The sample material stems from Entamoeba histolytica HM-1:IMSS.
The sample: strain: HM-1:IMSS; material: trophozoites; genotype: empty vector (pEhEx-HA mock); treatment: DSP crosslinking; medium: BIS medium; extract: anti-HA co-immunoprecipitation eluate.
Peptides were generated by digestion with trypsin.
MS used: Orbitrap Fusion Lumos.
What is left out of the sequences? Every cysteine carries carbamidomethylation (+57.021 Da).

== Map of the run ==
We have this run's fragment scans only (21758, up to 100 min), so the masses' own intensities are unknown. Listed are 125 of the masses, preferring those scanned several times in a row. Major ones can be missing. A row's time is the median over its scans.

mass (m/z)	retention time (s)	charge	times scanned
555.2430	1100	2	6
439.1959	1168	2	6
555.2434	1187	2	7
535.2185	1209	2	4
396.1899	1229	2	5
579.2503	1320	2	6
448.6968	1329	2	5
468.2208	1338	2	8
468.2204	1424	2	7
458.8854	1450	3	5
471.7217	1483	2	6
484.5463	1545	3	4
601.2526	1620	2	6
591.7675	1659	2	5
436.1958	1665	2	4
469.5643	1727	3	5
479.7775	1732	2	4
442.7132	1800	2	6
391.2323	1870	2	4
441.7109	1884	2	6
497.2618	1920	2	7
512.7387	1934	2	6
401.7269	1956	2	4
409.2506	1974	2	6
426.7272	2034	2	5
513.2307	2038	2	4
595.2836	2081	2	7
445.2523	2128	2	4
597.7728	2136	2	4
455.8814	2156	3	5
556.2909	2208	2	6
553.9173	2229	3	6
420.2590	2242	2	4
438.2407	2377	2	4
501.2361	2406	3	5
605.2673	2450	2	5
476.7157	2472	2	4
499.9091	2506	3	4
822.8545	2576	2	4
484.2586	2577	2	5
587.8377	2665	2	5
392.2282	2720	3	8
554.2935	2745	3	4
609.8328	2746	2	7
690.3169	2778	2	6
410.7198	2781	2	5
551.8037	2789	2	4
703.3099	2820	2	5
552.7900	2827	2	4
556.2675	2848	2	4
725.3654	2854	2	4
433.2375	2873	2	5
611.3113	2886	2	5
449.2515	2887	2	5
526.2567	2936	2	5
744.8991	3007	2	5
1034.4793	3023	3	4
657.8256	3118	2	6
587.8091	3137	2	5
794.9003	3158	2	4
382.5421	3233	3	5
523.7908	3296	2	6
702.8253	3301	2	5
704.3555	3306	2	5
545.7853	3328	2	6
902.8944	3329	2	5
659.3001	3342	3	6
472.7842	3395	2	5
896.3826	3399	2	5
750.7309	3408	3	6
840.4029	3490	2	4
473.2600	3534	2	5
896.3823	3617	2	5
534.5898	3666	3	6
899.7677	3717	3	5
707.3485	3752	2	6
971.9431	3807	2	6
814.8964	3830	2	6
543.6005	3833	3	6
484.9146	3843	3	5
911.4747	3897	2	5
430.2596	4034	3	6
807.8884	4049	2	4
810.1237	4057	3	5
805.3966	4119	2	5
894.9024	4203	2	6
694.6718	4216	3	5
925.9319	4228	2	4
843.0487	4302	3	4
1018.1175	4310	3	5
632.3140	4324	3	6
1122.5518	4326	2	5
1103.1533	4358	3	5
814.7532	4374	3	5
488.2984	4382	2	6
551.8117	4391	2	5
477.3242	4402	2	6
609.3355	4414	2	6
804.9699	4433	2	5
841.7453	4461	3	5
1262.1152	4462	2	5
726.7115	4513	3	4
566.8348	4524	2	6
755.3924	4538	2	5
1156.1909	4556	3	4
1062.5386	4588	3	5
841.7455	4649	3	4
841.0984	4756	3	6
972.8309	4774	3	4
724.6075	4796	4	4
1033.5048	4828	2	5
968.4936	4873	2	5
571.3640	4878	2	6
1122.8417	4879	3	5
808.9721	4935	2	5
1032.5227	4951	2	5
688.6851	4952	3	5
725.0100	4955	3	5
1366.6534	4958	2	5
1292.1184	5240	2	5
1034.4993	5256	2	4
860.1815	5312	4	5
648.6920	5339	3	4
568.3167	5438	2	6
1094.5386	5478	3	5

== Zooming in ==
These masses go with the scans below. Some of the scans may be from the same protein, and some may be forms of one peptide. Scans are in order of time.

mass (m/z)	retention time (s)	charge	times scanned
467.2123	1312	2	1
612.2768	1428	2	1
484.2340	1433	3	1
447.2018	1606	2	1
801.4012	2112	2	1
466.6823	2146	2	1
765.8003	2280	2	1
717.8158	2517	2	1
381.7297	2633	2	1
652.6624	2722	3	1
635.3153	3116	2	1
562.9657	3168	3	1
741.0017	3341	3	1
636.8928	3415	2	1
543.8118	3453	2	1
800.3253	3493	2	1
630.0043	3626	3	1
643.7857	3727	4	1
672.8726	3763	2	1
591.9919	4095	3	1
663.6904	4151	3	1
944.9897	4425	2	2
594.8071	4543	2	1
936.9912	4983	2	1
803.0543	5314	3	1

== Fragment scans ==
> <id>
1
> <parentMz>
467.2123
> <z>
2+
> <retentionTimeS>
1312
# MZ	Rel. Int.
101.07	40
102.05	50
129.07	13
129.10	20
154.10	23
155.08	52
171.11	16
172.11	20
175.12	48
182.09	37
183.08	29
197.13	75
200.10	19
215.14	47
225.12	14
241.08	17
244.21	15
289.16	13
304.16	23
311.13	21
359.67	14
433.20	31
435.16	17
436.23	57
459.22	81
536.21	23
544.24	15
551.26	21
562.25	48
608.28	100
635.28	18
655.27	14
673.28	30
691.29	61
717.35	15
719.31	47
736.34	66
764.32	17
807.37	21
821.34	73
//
Best hit: EIEEEER (confidence 0.98)
Peaks accounted for:
mz,ion
102.05,a1
175.12,y1
215.14,a2
225.12,b2-H2O
304.16,y2
433.20,y3
544.24,y4-H2O
562.25,y4
673.28,y5-H2O
691.29,y5

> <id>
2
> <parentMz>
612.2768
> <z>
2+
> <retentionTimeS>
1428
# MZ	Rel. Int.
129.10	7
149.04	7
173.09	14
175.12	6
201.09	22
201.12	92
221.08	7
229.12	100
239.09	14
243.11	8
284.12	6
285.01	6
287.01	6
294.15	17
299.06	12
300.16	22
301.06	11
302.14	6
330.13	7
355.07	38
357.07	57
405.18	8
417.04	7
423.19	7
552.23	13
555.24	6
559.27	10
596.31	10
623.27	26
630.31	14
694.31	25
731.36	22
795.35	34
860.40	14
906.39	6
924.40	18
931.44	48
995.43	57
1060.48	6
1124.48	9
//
Best hit: VEAETAAEEM[+15.9949]K (confidence 0.99)
Peaks accounted for:
mz,ion
129.10,y1-H2O
173.09,int TA
201.09,int EA
201.12,a2
229.12,b2
284.12,int AET-H2O
294.15,y2
300.16,b3
302.14,int AET
330.13,int EAE
405.18,y3-H2O
423.19,y3
552.23,y4
559.27,y5-CH4SO
623.27,y5
630.31,y6-CH4SO
694.31,y6
731.36,y7-CH4SO
795.35,y7
860.40,y8-CH4SO
906.39,y8-H2O
924.40,y8
931.44,y9-CH4SO
995.43,y9
1060.48,y10-CH4SO
1124.48,y10

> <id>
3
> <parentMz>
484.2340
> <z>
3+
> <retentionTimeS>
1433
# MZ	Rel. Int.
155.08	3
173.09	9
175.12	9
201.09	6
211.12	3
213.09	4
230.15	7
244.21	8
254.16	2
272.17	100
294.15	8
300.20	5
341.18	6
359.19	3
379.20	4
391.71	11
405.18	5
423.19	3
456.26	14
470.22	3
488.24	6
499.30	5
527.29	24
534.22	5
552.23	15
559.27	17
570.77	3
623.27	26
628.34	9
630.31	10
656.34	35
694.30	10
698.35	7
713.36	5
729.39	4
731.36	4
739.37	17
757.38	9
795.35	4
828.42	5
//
Against scan 2, this peptide measures about 227.14 Da heavier. The peaks in common include scan 2's y2, y3, y4, y5, y6 and y7. Shifted by that mass: that scan's b2 to 456.26 (b4 here), b3 to 527.29 (b5 here).
Best hit: ARVEAETAAEEM[+15.9949]K (confidence 0.99)
Peaks accounted for:
mz,ion
155.08,int TA-H2O
173.09,int TA
201.09,int EA
211.12,b2-NH3
230.15,y2-CH4SO
294.15,y2
359.19,y3-CH4SO
379.20,b7(2+)
405.18,y3-H2O
423.19,y3
456.26,b4
488.24,y4-CH4SO
499.30,a5
527.29,b5
534.22,y4-H2O
552.23,y4
559.27,y5-CH4SO
570.77,b11-NH3(2+)
623.27,y5
628.34,a6
630.31,y6-CH4SO
656.34,b6
694.30,y6
729.39,a7
731.36,y7-CH4SO
739.37,b7-H2O
757.38,b7
795.35,y7
828.42,b8

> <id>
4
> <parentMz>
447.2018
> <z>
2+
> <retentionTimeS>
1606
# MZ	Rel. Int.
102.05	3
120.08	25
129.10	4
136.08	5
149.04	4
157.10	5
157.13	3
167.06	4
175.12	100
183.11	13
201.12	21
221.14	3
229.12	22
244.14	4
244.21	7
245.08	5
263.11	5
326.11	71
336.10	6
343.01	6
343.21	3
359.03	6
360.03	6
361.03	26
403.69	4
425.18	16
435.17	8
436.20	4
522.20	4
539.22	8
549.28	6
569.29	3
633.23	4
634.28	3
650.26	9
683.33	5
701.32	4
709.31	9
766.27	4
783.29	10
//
Best hit: SPCLTCR (confidence 0.90)
Peaks accounted for:
mz,ion
157.10,a2
175.12,y1
403.69,y6(2+)
436.20,y3
549.28,y4
709.31,y5

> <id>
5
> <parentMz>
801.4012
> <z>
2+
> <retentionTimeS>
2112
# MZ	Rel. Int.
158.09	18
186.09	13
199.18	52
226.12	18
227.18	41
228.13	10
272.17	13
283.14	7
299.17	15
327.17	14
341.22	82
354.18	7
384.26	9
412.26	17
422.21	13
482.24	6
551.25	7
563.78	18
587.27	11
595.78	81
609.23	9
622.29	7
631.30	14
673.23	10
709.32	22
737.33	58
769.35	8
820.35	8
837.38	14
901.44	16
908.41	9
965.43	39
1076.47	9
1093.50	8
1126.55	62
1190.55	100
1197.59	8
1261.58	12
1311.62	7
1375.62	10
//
Best hit: LINAPQGAQSAEM[+15.9949]QK (confidence 0.99)
Peaks accounted for:
mz,ion
158.09,int NA-CO
186.09,int NA
199.18,a2
226.12,int PQ
227.18,b2
228.13,int IN
283.14,int NAP
299.17,int INA
341.22,b3
354.18,int APQG
384.26,a4
412.26,b4
422.21,y3
482.24,int PQGAQ
551.25,y4
563.78,y11-CH4SO(2+)
587.27,y11-NH3(2+)
595.78,y11(2+)
622.29,y5
631.30,y12(2+)
709.32,y6
820.35,y7-NH3
837.38,y7
901.44,y9-CH4SO
908.41,y8
965.43,y9
1076.47,y10-NH3
1093.50,y10
1126.55,y11-CH4SO
1190.55,y11
1197.59,y12-CH4SO
1261.58,y12
1375.62,y13

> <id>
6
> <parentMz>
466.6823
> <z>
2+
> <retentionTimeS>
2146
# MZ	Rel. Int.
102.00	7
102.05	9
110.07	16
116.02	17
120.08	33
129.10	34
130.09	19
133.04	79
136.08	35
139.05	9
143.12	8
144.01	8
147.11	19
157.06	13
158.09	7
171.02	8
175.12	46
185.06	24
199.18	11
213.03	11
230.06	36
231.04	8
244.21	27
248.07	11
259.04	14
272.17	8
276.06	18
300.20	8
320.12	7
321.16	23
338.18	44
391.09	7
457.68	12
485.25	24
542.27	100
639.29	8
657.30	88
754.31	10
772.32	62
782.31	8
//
Best hit: CDDGFYR (confidence 0.99)
Peaks accounted for:
mz,ion
120.08,immonium F
133.04,a1
136.08,immonium Y
158.09,y1-NH3
175.12,y1
248.07,a2
276.06,b2
320.12,int DGF
321.16,y2-NH3
338.18,y2
391.09,b3
457.68,parent-H2O(2+)
485.25,y3
542.27,y4
639.29,y5-H2O
657.30,y5
754.31,y6-H2O
772.32,y6

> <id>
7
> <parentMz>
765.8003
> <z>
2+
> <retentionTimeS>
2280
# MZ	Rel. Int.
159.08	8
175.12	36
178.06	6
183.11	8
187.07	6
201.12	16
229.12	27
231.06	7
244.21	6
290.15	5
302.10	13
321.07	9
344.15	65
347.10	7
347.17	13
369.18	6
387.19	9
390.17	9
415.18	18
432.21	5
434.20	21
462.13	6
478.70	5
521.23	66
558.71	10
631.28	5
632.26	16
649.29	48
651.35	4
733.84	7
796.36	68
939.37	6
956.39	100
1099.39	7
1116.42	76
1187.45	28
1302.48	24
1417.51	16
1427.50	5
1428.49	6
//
Best hit: LDDACCFQSSGDR (confidence 0.99)
Peaks accounted for:
mz,ion
159.08,int DA-CO
175.12,y1
187.07,int DA
201.12,a2
229.12,b2
231.06,int DD
290.15,y2
302.10,int DDA
321.07,int CC
344.15,b3
347.10,int DAC
347.17,y3
387.19,a4
390.17,y7-NH3(2+)
415.18,b4
434.20,y4
462.13,int DDAC
478.70,y8(2+)
521.23,y5
558.71,y9(2+)
631.28,y6-H2O
632.26,y6-NH3
649.29,y6
796.36,y7
939.37,y8-NH3
956.39,y8
1099.39,y9-NH3
1116.42,y9
1187.45,y10
1302.48,y11
1417.51,y12

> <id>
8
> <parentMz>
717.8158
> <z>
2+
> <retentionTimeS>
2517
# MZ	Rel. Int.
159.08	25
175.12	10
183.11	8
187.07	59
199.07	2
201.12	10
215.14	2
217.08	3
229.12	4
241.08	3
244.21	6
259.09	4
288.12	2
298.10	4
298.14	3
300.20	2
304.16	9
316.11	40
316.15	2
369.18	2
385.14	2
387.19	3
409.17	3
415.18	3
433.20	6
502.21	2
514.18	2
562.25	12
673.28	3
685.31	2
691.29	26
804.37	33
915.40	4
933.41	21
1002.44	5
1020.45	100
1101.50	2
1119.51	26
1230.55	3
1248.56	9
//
Against scan 1, this peptide measures about 501.21 Da heavier. Shared peaks include scan 1's y1, y2, y3, y4 and y5.
Best hit: GEEVSEIEEEER (confidence 0.99)
Peaks accounted for:
mz,ion
159.08,a2
175.12,y1
187.07,b2
199.07,int SE-H2O
201.12,int EV-CO
217.08,int SE
229.12,int EV
241.08,int EE-H2O
259.09,int EE
288.12,a3
298.10,b3-H2O
298.14,int EVS-H2O
304.16,y2
316.11,b3
316.15,int EVS
387.19,a4
415.18,b4
433.20,y3
502.21,b5
562.25,y4
673.28,y5-H2O
691.29,y5
804.37,y6
915.40,y7-H2O
933.41,y7
1020.45,y8
1101.50,y9-H2O
1119.51,y9
1230.55,y10-H2O
1248.56,y10

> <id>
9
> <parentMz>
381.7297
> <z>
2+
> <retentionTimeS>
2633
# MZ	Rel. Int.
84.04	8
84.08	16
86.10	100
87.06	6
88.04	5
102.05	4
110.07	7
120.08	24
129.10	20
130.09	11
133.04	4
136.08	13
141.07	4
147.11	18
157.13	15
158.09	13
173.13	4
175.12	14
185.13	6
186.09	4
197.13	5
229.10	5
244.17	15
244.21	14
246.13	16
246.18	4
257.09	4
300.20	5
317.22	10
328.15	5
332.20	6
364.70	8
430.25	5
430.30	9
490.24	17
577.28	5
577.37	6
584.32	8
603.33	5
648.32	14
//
Best hit: NAFIAVK (confidence 0.50) / ANFIAVK (confidence 0.50)
Different peptides fit this precursor.
Fragments explained for the first candidate:
mz,ion
84.08,immonium K-NH3
86.10,immonium L/I
87.06,a1
120.08,immonium F
129.10,y1-H2O
130.09,y1-NH3
147.11,y1
157.13,int IA-CO
158.09,a2
185.13,int IA
186.09,b2
246.18,y2
317.22,y3
332.20,int AFI
430.30,y4
577.37,y5

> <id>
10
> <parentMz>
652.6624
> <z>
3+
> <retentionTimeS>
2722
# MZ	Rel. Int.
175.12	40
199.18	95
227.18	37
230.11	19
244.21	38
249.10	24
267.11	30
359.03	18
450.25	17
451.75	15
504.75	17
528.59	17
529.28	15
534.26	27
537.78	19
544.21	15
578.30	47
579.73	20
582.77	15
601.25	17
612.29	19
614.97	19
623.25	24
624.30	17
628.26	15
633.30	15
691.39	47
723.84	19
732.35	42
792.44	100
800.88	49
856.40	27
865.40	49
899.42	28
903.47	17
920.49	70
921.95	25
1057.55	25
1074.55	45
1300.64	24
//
Best hit: ILEHYNEHQTIQQFR (confidence 0.99)
Peaks accounted for:
mz,ion
175.12,y1
199.18,a2
227.18,b2
230.11,int QT
249.10,int EH-H2O
267.11,int EH
450.25,y3
451.75,y7-H2O(2+)
529.28,y8(2+)
534.26,y12(3+)
544.21,int EHYN
578.30,y4
582.77,b9(2+)
614.97,y14(3+)
624.30,b10-H2O(2+)
633.30,b10(2+)
691.39,y5
723.84,y11-NH3(2+)
732.35,y11(2+)
792.44,y6
800.88,y12(2+)
856.40,y13-H2O(2+)
865.40,y13(2+)
899.42,b7
903.47,y7-NH3
920.49,y7
921.95,y14(2+)
1057.55,y8
1300.64,y10

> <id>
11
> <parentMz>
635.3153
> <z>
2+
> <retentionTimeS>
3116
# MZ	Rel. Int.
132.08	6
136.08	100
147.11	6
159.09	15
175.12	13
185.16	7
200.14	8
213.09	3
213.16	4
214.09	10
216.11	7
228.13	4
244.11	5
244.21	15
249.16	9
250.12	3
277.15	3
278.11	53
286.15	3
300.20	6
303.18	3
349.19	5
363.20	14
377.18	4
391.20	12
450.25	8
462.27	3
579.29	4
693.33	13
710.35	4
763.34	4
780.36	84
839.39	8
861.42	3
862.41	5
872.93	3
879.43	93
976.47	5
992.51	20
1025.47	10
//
Best hit: GGYIVSNEFQR (confidence 0.99)
Peaks accounted for:
mz,ion
136.08,immonium Y
175.12,y1
185.16,int IV-CO
213.16,int IV
249.16,int YI-CO
250.12,a3
277.15,int YI
278.11,b3
286.15,y2-NH3
303.18,y2
363.20,a4
391.20,b4
450.25,y3
579.29,y4
693.33,y5
763.34,y6-NH3
780.36,y6
861.42,y7-H2O
862.41,y7-NH3
879.43,y7
992.51,y8

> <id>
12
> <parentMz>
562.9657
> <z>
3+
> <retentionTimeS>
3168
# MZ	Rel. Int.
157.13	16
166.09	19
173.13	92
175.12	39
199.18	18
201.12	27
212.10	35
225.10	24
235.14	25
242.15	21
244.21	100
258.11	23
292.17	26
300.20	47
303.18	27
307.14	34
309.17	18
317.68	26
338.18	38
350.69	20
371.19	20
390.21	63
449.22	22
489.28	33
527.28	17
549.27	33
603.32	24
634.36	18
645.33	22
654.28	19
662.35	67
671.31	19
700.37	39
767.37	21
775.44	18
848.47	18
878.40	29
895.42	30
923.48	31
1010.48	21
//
Best hit: YKEQIIQISHLSNN (confidence 0.90)
Peaks accounted for:
mz,ion
292.17,b2
338.18,int ISH
371.19,int EQI
549.27,b4
634.36,a5
645.33,b5-NH3
654.28,y6-NH3
662.35,b5
671.31,y6
767.37,y7-NH3
775.44,b6
895.42,y8-NH3

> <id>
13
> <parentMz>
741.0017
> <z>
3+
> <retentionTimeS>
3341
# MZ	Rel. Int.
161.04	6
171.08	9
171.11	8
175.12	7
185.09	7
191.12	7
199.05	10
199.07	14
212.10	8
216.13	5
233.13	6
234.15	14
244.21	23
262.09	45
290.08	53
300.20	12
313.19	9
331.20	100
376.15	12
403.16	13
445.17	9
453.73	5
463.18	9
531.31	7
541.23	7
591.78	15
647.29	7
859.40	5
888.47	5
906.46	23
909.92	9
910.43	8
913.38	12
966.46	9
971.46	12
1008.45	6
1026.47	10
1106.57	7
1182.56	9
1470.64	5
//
Best hit: CELTNCAEHSLPYDSIPSK (confidence 0.90)
Peaks accounted for:
mz,ion
185.09,int PS
216.13,y2-H2O
234.15,y2
262.09,a2
290.08,b2
313.19,y3-H2O
331.20,y3
376.15,int PYD
403.16,b3
453.73,y8(2+)
463.18,int PYDS
531.31,y5
859.40,y15(2+)
906.46,y8
909.92,y16(2+)
966.46,y17(2+)
1106.57,y10

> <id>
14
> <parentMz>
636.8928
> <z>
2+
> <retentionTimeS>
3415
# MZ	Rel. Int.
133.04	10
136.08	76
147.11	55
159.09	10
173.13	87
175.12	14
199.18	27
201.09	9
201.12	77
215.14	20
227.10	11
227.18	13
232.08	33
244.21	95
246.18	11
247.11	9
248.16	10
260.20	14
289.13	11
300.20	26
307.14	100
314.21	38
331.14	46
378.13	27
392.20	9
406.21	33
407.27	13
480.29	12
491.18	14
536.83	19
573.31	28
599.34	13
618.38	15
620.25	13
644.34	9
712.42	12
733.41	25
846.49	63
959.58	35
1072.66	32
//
Best hit: SILIIDKEITK (confidence 0.99)
Peaks accounted for:
mz,ion
147.11,y1
173.13,a2
201.12,b2
248.16,y2
314.21,b3
480.29,y8(2+)
536.83,y9(2+)
618.38,y5
733.41,y6
846.49,y7
959.58,y8
1072.66,y9

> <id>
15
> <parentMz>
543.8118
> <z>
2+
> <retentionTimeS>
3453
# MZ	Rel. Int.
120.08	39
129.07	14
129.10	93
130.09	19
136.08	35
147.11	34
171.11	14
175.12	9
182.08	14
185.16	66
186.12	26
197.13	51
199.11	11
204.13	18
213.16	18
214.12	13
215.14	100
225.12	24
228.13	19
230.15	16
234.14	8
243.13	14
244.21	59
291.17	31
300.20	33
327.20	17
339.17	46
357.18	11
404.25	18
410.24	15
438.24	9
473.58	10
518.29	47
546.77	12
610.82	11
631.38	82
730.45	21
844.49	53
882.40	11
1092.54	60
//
Best hit: EINVINLSGK (confidence 0.99)
Peaks accounted for:
mz,ion
129.10,y1-H2O
130.09,y1-NH3
147.11,y1
185.16,int VI-CO
186.12,y2-H2O
204.13,y2
213.16,int VI
214.12,int NV
215.14,a2
225.12,b2-H2O
228.13,int IN
243.13,b2
291.17,y3
327.20,int INV
339.17,b3-H2O
357.18,b3
404.25,y4
438.24,b4-H2O
518.29,y5
631.38,y6
730.45,y7
844.49,y8

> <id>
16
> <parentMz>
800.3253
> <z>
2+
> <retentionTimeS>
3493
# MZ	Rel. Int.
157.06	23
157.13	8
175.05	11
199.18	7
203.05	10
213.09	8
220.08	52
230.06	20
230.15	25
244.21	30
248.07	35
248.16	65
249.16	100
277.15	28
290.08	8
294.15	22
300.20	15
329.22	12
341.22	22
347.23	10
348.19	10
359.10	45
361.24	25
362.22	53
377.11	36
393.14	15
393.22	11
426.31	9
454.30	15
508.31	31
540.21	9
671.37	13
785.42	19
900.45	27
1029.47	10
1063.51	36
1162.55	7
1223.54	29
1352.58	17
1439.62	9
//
Best hit: CSECYDNYFITK (confidence 0.99)
Peaks accounted for:
mz,ion
220.08,a2
230.06,b2-H2O
230.15,y2-H2O
248.07,b2
248.16,y2
290.08,int EC
359.10,b3-H2O
361.24,y3
377.11,b3
393.14,int YDN
393.22,y6(2+)
508.31,y4
540.21,int DNYF
671.37,y5
785.42,y6
900.45,y7
1063.51,y8
1223.54,y9
1352.58,y10
1439.62,y11

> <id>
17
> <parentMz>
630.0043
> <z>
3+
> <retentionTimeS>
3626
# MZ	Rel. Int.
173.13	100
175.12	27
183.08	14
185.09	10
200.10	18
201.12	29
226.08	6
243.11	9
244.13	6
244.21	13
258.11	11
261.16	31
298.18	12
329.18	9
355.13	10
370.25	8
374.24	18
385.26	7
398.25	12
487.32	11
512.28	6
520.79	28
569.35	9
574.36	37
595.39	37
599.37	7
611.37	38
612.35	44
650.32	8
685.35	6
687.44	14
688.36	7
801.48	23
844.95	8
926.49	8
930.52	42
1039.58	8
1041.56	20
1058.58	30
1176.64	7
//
Best hit: AQAELAQHIESDPLPLR (confidence 0.99)
Peaks accounted for:
mz,ion
175.12,y1
183.08,b2-NH3
200.10,b2
385.26,y3
595.39,y5
688.36,y12(2+)
844.95,y15(2+)
926.49,y8
1039.58,y9
1176.64,y10

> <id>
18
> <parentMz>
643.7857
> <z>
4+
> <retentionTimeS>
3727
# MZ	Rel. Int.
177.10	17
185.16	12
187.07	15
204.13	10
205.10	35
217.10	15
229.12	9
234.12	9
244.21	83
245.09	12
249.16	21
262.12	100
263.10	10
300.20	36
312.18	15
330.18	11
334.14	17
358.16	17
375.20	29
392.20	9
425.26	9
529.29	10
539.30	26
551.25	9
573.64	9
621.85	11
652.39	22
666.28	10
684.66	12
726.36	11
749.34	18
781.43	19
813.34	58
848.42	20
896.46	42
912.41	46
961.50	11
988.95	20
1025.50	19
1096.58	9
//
Best hit: FGEFDPENHADGCSLDELNIHR (confidence 0.90)
Peaks accounted for:
mz,ion
177.10,a2
205.10,b2
312.18,y2
334.14,b3
358.16,int LDE
425.26,y3
539.30,y4
652.39,y5
781.43,y6
896.46,y7
988.95,y17(2+)
1096.58,y9
Probable co-eluting peptide: FNIVFDEM[+15.9949]QK/2 at m/z 643.81, with b2 262.12, b3 375.20, y4 551.25, y5 666.28, y6 813.34, y7 912.41, y8 1025.50

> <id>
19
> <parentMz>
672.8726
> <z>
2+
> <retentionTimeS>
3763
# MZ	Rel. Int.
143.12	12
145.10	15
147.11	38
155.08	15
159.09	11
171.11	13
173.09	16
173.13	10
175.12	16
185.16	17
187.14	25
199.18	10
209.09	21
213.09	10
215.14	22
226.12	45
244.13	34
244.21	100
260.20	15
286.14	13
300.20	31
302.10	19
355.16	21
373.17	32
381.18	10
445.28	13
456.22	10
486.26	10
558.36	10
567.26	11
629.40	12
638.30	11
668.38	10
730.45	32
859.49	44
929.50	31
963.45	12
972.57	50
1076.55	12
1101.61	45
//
Best hit: DKELETALNALK (confidence 0.99)
Peaks accounted for:
mz,ion
145.10,int TA-CO
147.11,y1
155.08,int TA-H2O
173.09,int TA
226.12,b2-H2O
244.13,b2
260.20,y2
355.16,b3-H2O
373.17,b3
445.28,y4
486.26,b4
558.36,y5
629.40,y6
730.45,y7
859.49,y8
972.57,y9
1101.61,y10

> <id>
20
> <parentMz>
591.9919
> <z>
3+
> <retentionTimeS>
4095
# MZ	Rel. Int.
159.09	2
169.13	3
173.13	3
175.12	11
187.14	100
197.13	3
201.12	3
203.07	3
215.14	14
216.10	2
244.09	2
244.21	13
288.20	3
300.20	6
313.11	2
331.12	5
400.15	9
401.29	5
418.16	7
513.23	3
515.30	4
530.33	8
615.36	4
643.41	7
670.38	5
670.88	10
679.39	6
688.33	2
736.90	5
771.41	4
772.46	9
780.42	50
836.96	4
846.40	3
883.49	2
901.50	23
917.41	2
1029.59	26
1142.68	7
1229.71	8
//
Best hit: TLSDQSIKEEIEILR (confidence 0.99)
Peaks accounted for:
mz,ion
173.13,int LS-CO
175.12,y1
187.14,a2
197.13,b2-H2O
201.12,int LS
203.07,int SD
215.14,b2
216.10,int QS
244.09,int DQ
288.20,y2
313.11,int SDQ-H2O
331.12,int SDQ
401.29,y3
418.16,int SDQS
515.30,y8(2+)
530.33,y4
615.36,y10(2+)
643.41,y5
670.38,y11-H2O(2+)
670.88,y11-NH3(2+)
679.39,y11(2+)
736.90,y12(2+)
771.41,y13-H2O(2+)
772.46,y6
780.42,y13(2+)
836.96,y14(2+)
883.49,y7-H2O
901.50,y7
1029.59,y8
1142.68,y9
1229.71,y10

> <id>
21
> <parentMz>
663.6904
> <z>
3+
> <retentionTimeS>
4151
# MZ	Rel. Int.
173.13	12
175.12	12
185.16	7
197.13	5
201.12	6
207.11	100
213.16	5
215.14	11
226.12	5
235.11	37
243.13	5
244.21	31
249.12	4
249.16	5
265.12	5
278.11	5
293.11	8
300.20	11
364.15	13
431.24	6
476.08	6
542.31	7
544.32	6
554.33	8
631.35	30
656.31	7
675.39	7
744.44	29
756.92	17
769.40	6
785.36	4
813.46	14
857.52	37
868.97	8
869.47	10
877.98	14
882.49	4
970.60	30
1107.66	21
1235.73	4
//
Best hit: AYELYNQHLLLSLQQR (confidence 0.99)
Peaks accounted for:
mz,ion
173.13,int LS-CO
175.12,y1
201.12,int LS
207.11,a2
215.14,int EL-CO
235.11,b2
243.13,int EL
265.12,int YE-CO
278.11,int YN
293.11,int YE
364.15,b3
431.24,y3
544.32,y4
554.33,y9(2+)
631.35,y5
675.39,y11(2+)
744.44,y6
756.92,y12(2+)
813.46,y13(2+)
857.52,y7
868.97,y14-H2O(2+)
869.47,y14-NH3(2+)
877.98,y14(2+)
970.60,y8
1107.66,y9
1235.73,y10

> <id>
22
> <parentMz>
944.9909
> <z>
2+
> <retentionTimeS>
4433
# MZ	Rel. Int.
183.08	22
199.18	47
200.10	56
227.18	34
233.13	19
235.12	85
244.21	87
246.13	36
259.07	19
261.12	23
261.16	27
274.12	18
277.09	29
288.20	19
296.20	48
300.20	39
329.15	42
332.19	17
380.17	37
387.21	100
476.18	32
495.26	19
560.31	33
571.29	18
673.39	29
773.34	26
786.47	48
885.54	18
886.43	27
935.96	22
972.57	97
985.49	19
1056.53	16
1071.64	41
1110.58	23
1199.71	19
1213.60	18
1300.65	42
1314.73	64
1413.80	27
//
Best hit: AQEM[+15.9949]VDQVSVLLNEAVK (confidence 0.99)
Peaks accounted for:
mz,ion
183.08,b2-NH3
200.10,b2
329.15,b3
476.18,b4
560.31,y5
673.39,y6
786.47,y7
885.54,y8
972.57,y9
1071.64,y10
1199.71,y11
1314.73,y12
1413.80,y13

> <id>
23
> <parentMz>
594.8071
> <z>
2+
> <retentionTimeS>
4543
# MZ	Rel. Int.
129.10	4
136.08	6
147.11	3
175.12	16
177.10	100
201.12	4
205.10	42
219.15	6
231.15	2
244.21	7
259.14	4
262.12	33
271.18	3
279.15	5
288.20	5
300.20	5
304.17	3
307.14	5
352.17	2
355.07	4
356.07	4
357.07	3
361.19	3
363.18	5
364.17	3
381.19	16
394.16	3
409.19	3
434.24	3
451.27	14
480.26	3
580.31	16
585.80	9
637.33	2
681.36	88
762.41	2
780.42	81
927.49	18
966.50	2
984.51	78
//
Best hit: GFGFVTEYLR (confidence 0.99)
Peaks accounted for:
mz,ion
136.08,immonium Y
175.12,y1
177.10,a2
201.12,int VT
205.10,b2
262.12,b3
271.18,y2-NH3
288.20,y2
304.17,int GFV
352.17,int FGF
381.19,a4
394.16,int TEY
409.19,b4
434.24,y3-NH3
451.27,y3
580.31,y4
585.80,parent-H2O(2+)
681.36,y5
762.41,y6-H2O
780.42,y6
927.49,y7
966.50,y8-H2O
984.51,y8

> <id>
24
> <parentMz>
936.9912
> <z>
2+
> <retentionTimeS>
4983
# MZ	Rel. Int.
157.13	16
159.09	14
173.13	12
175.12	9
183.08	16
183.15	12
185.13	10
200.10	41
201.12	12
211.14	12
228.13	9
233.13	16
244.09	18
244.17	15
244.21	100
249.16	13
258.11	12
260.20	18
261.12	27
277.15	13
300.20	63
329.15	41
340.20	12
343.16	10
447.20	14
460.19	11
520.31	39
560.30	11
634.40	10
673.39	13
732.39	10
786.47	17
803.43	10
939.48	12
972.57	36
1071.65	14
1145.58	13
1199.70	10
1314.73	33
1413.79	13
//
Against scan 22, this peptide measures about 16.00 Da lighter. The peaks in common include scan 22's y5, y6, y7, y9, y10, y11, y12 and y13. Shifted by that mass: that scan's b4 to 460.19.
Best hit: AQEMVDQVSVLLNEAVK (confidence 0.99)
Peaks accounted for:
mz,ion
183.08,b2-NH3
200.10,b2
329.15,b3
343.16,int VDQ
460.19,b4
560.30,y5
673.39,y6
786.47,y7
972.57,y9
1071.65,y10
1199.70,y11
1314.73,y12
1413.79,y13

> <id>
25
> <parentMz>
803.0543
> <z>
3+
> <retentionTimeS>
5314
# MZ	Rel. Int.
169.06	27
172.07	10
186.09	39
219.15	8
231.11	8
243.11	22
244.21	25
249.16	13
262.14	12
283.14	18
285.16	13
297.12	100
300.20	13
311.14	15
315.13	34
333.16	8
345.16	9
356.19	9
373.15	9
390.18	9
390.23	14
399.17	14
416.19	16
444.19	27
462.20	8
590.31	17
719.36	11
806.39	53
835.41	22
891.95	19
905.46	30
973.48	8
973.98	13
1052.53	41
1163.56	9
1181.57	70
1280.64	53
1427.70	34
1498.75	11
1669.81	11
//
Best hit: EGQFYLGNAFVEFVSEAEKDK (confidence 0.99)
Peaks accounted for:
mz,ion
169.06,b2-H2O
172.07,int GN
186.09,int GQ
243.11,int GNA
262.14,y2
283.14,int FY-CO
285.16,int LGN
297.12,b3-H2O
311.14,int FY
315.13,b3
333.16,int GQF
356.19,int LGNA
390.18,int GNAF
390.23,y3
444.19,b4-H2O
462.20,b4
590.31,y5
719.36,y6
806.39,y7
835.41,y15(2+)
891.95,y16(2+)
905.46,y8
973.48,y17(2+)
973.98,y17(2+)+i
1052.53,y9
1163.56,y10-H2O
1181.57,y10
1280.64,y11
1427.70,y12
1498.75,y13
1669.81,y15

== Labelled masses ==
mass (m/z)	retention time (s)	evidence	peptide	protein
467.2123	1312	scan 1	EIEEEER	SPRY domain-containing protein (C4LY99)
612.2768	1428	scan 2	VEAETAAEEM[+15.9949]K	Calcium-regulated actin-bundling protein C-terminal domain-containing protein (C4LYU4)
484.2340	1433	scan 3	ARVEAETAAEEM[+15.9949]K	Calcium-regulated actin-bundling protein C-terminal domain-containing protein (C4LYU4)
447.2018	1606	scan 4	SPCLTCR	CXXC-rich protein (C4LYG2)
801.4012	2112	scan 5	LINAPQGAQSAEM[+15.9949]QK	Calcium-regulated actin-bundling protein C-terminal domain-containing protein (C4LYU4)
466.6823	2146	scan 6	CDDGFYR	CXXC-rich protein (C4LYG2)
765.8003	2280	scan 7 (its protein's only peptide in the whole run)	LDDACCFQSSGDR	Single tm domain protein (C4LW27) (rests on one peptide)
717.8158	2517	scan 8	GEEVSEIEEEER	SPRY domain-containing protein (C4LY99)
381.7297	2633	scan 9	NAFIAVK (only a guess)	La ribonucleoprotein, putative (C4MBD7), if the peptide is right
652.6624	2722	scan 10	ILEHYNEHQTIQQFR	Calcium-regulated actin-bundling protein C-terminal domain-containing protein (C4LYU4)
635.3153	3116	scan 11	GGYIVSNEFQR	SPRY domain-containing protein (C4LY99)
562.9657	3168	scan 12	YKEQIIQISHLSNN	SPRY domain-containing protein (C4LY99)
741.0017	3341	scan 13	CELTNCAEHSLPYDSIPSK	CXXC-rich protein (C4LYG2)
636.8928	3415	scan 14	SILIIDKEITK	SPRY domain-containing protein (C4LY99)
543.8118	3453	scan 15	EINVINLSGK	SPRY domain-containing protein (C4LY99)
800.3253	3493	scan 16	CSECYDNYFITK	CXXC-rich protein (C4LYG2)
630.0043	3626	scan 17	AQAELAQHIESDPLPLR	Calcium-regulated actin-bundling protein C-terminal domain-containing protein (C4LYU4)
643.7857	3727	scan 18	FGEFDPENHADGCSLDELNIHR	Calcium-regulated actin-bundling protein C-terminal domain-containing protein (C4LYU4)
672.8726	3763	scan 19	DKELETALNALK	Calcium-regulated actin-bundling protein C-terminal domain-containing protein (C4LYU4)
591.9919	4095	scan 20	TLSDQSIKEEIEILR	SPRY domain-containing protein (C4LY99)
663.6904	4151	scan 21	AYELYNQHLLLSLQQR	SPRY domain-containing protein (C4LY99)
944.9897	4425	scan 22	AQEM[+15.9949]VDQVSVLLNEAVK	Calcium-regulated actin-bundling protein C-terminal domain-containing protein (C4LYU4)
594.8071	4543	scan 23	GFGFVTEYLR	SPRY domain-containing protein (C4LY99)
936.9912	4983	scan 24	AQEMVDQVSVLLNEAVK	Calcium-regulated actin-bundling protein C-terminal domain-containing protein (C4LYU4)
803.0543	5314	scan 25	EGQFYLGNAFVEFVSEAEKDK	La ribonucleoprotein, putative (C4MBD7)

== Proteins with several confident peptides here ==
- Scans 1, 8, 11, 12, 14, 15, 20, 21 and 23: 9 peptides of SPRY domain-containing protein (EHI_166970, C4LY99). These scans cover residues 52-82, 122-153, 211-221, 260-270 and 324-337 of its 337 residues.
- Scans 2, 3, 5, 10, 17, 18, 19, 22 and 24: 8 peptides of Calcium-regulated actin-bundling protein C-terminal domain-containing protein (EHI_010570, C4LYU4). These scans cover residues 49-85, 116-147, 156-167, 196-212 and 228-240 of its 287 residues.
- Scans 4, 6, 13 and 16: 4 peptides of CXXC-rich protein (EHI_093710, C4LYG2). These scans cover residues 154-160, 235-241, 283-301 and 331-342 of its 466 residues.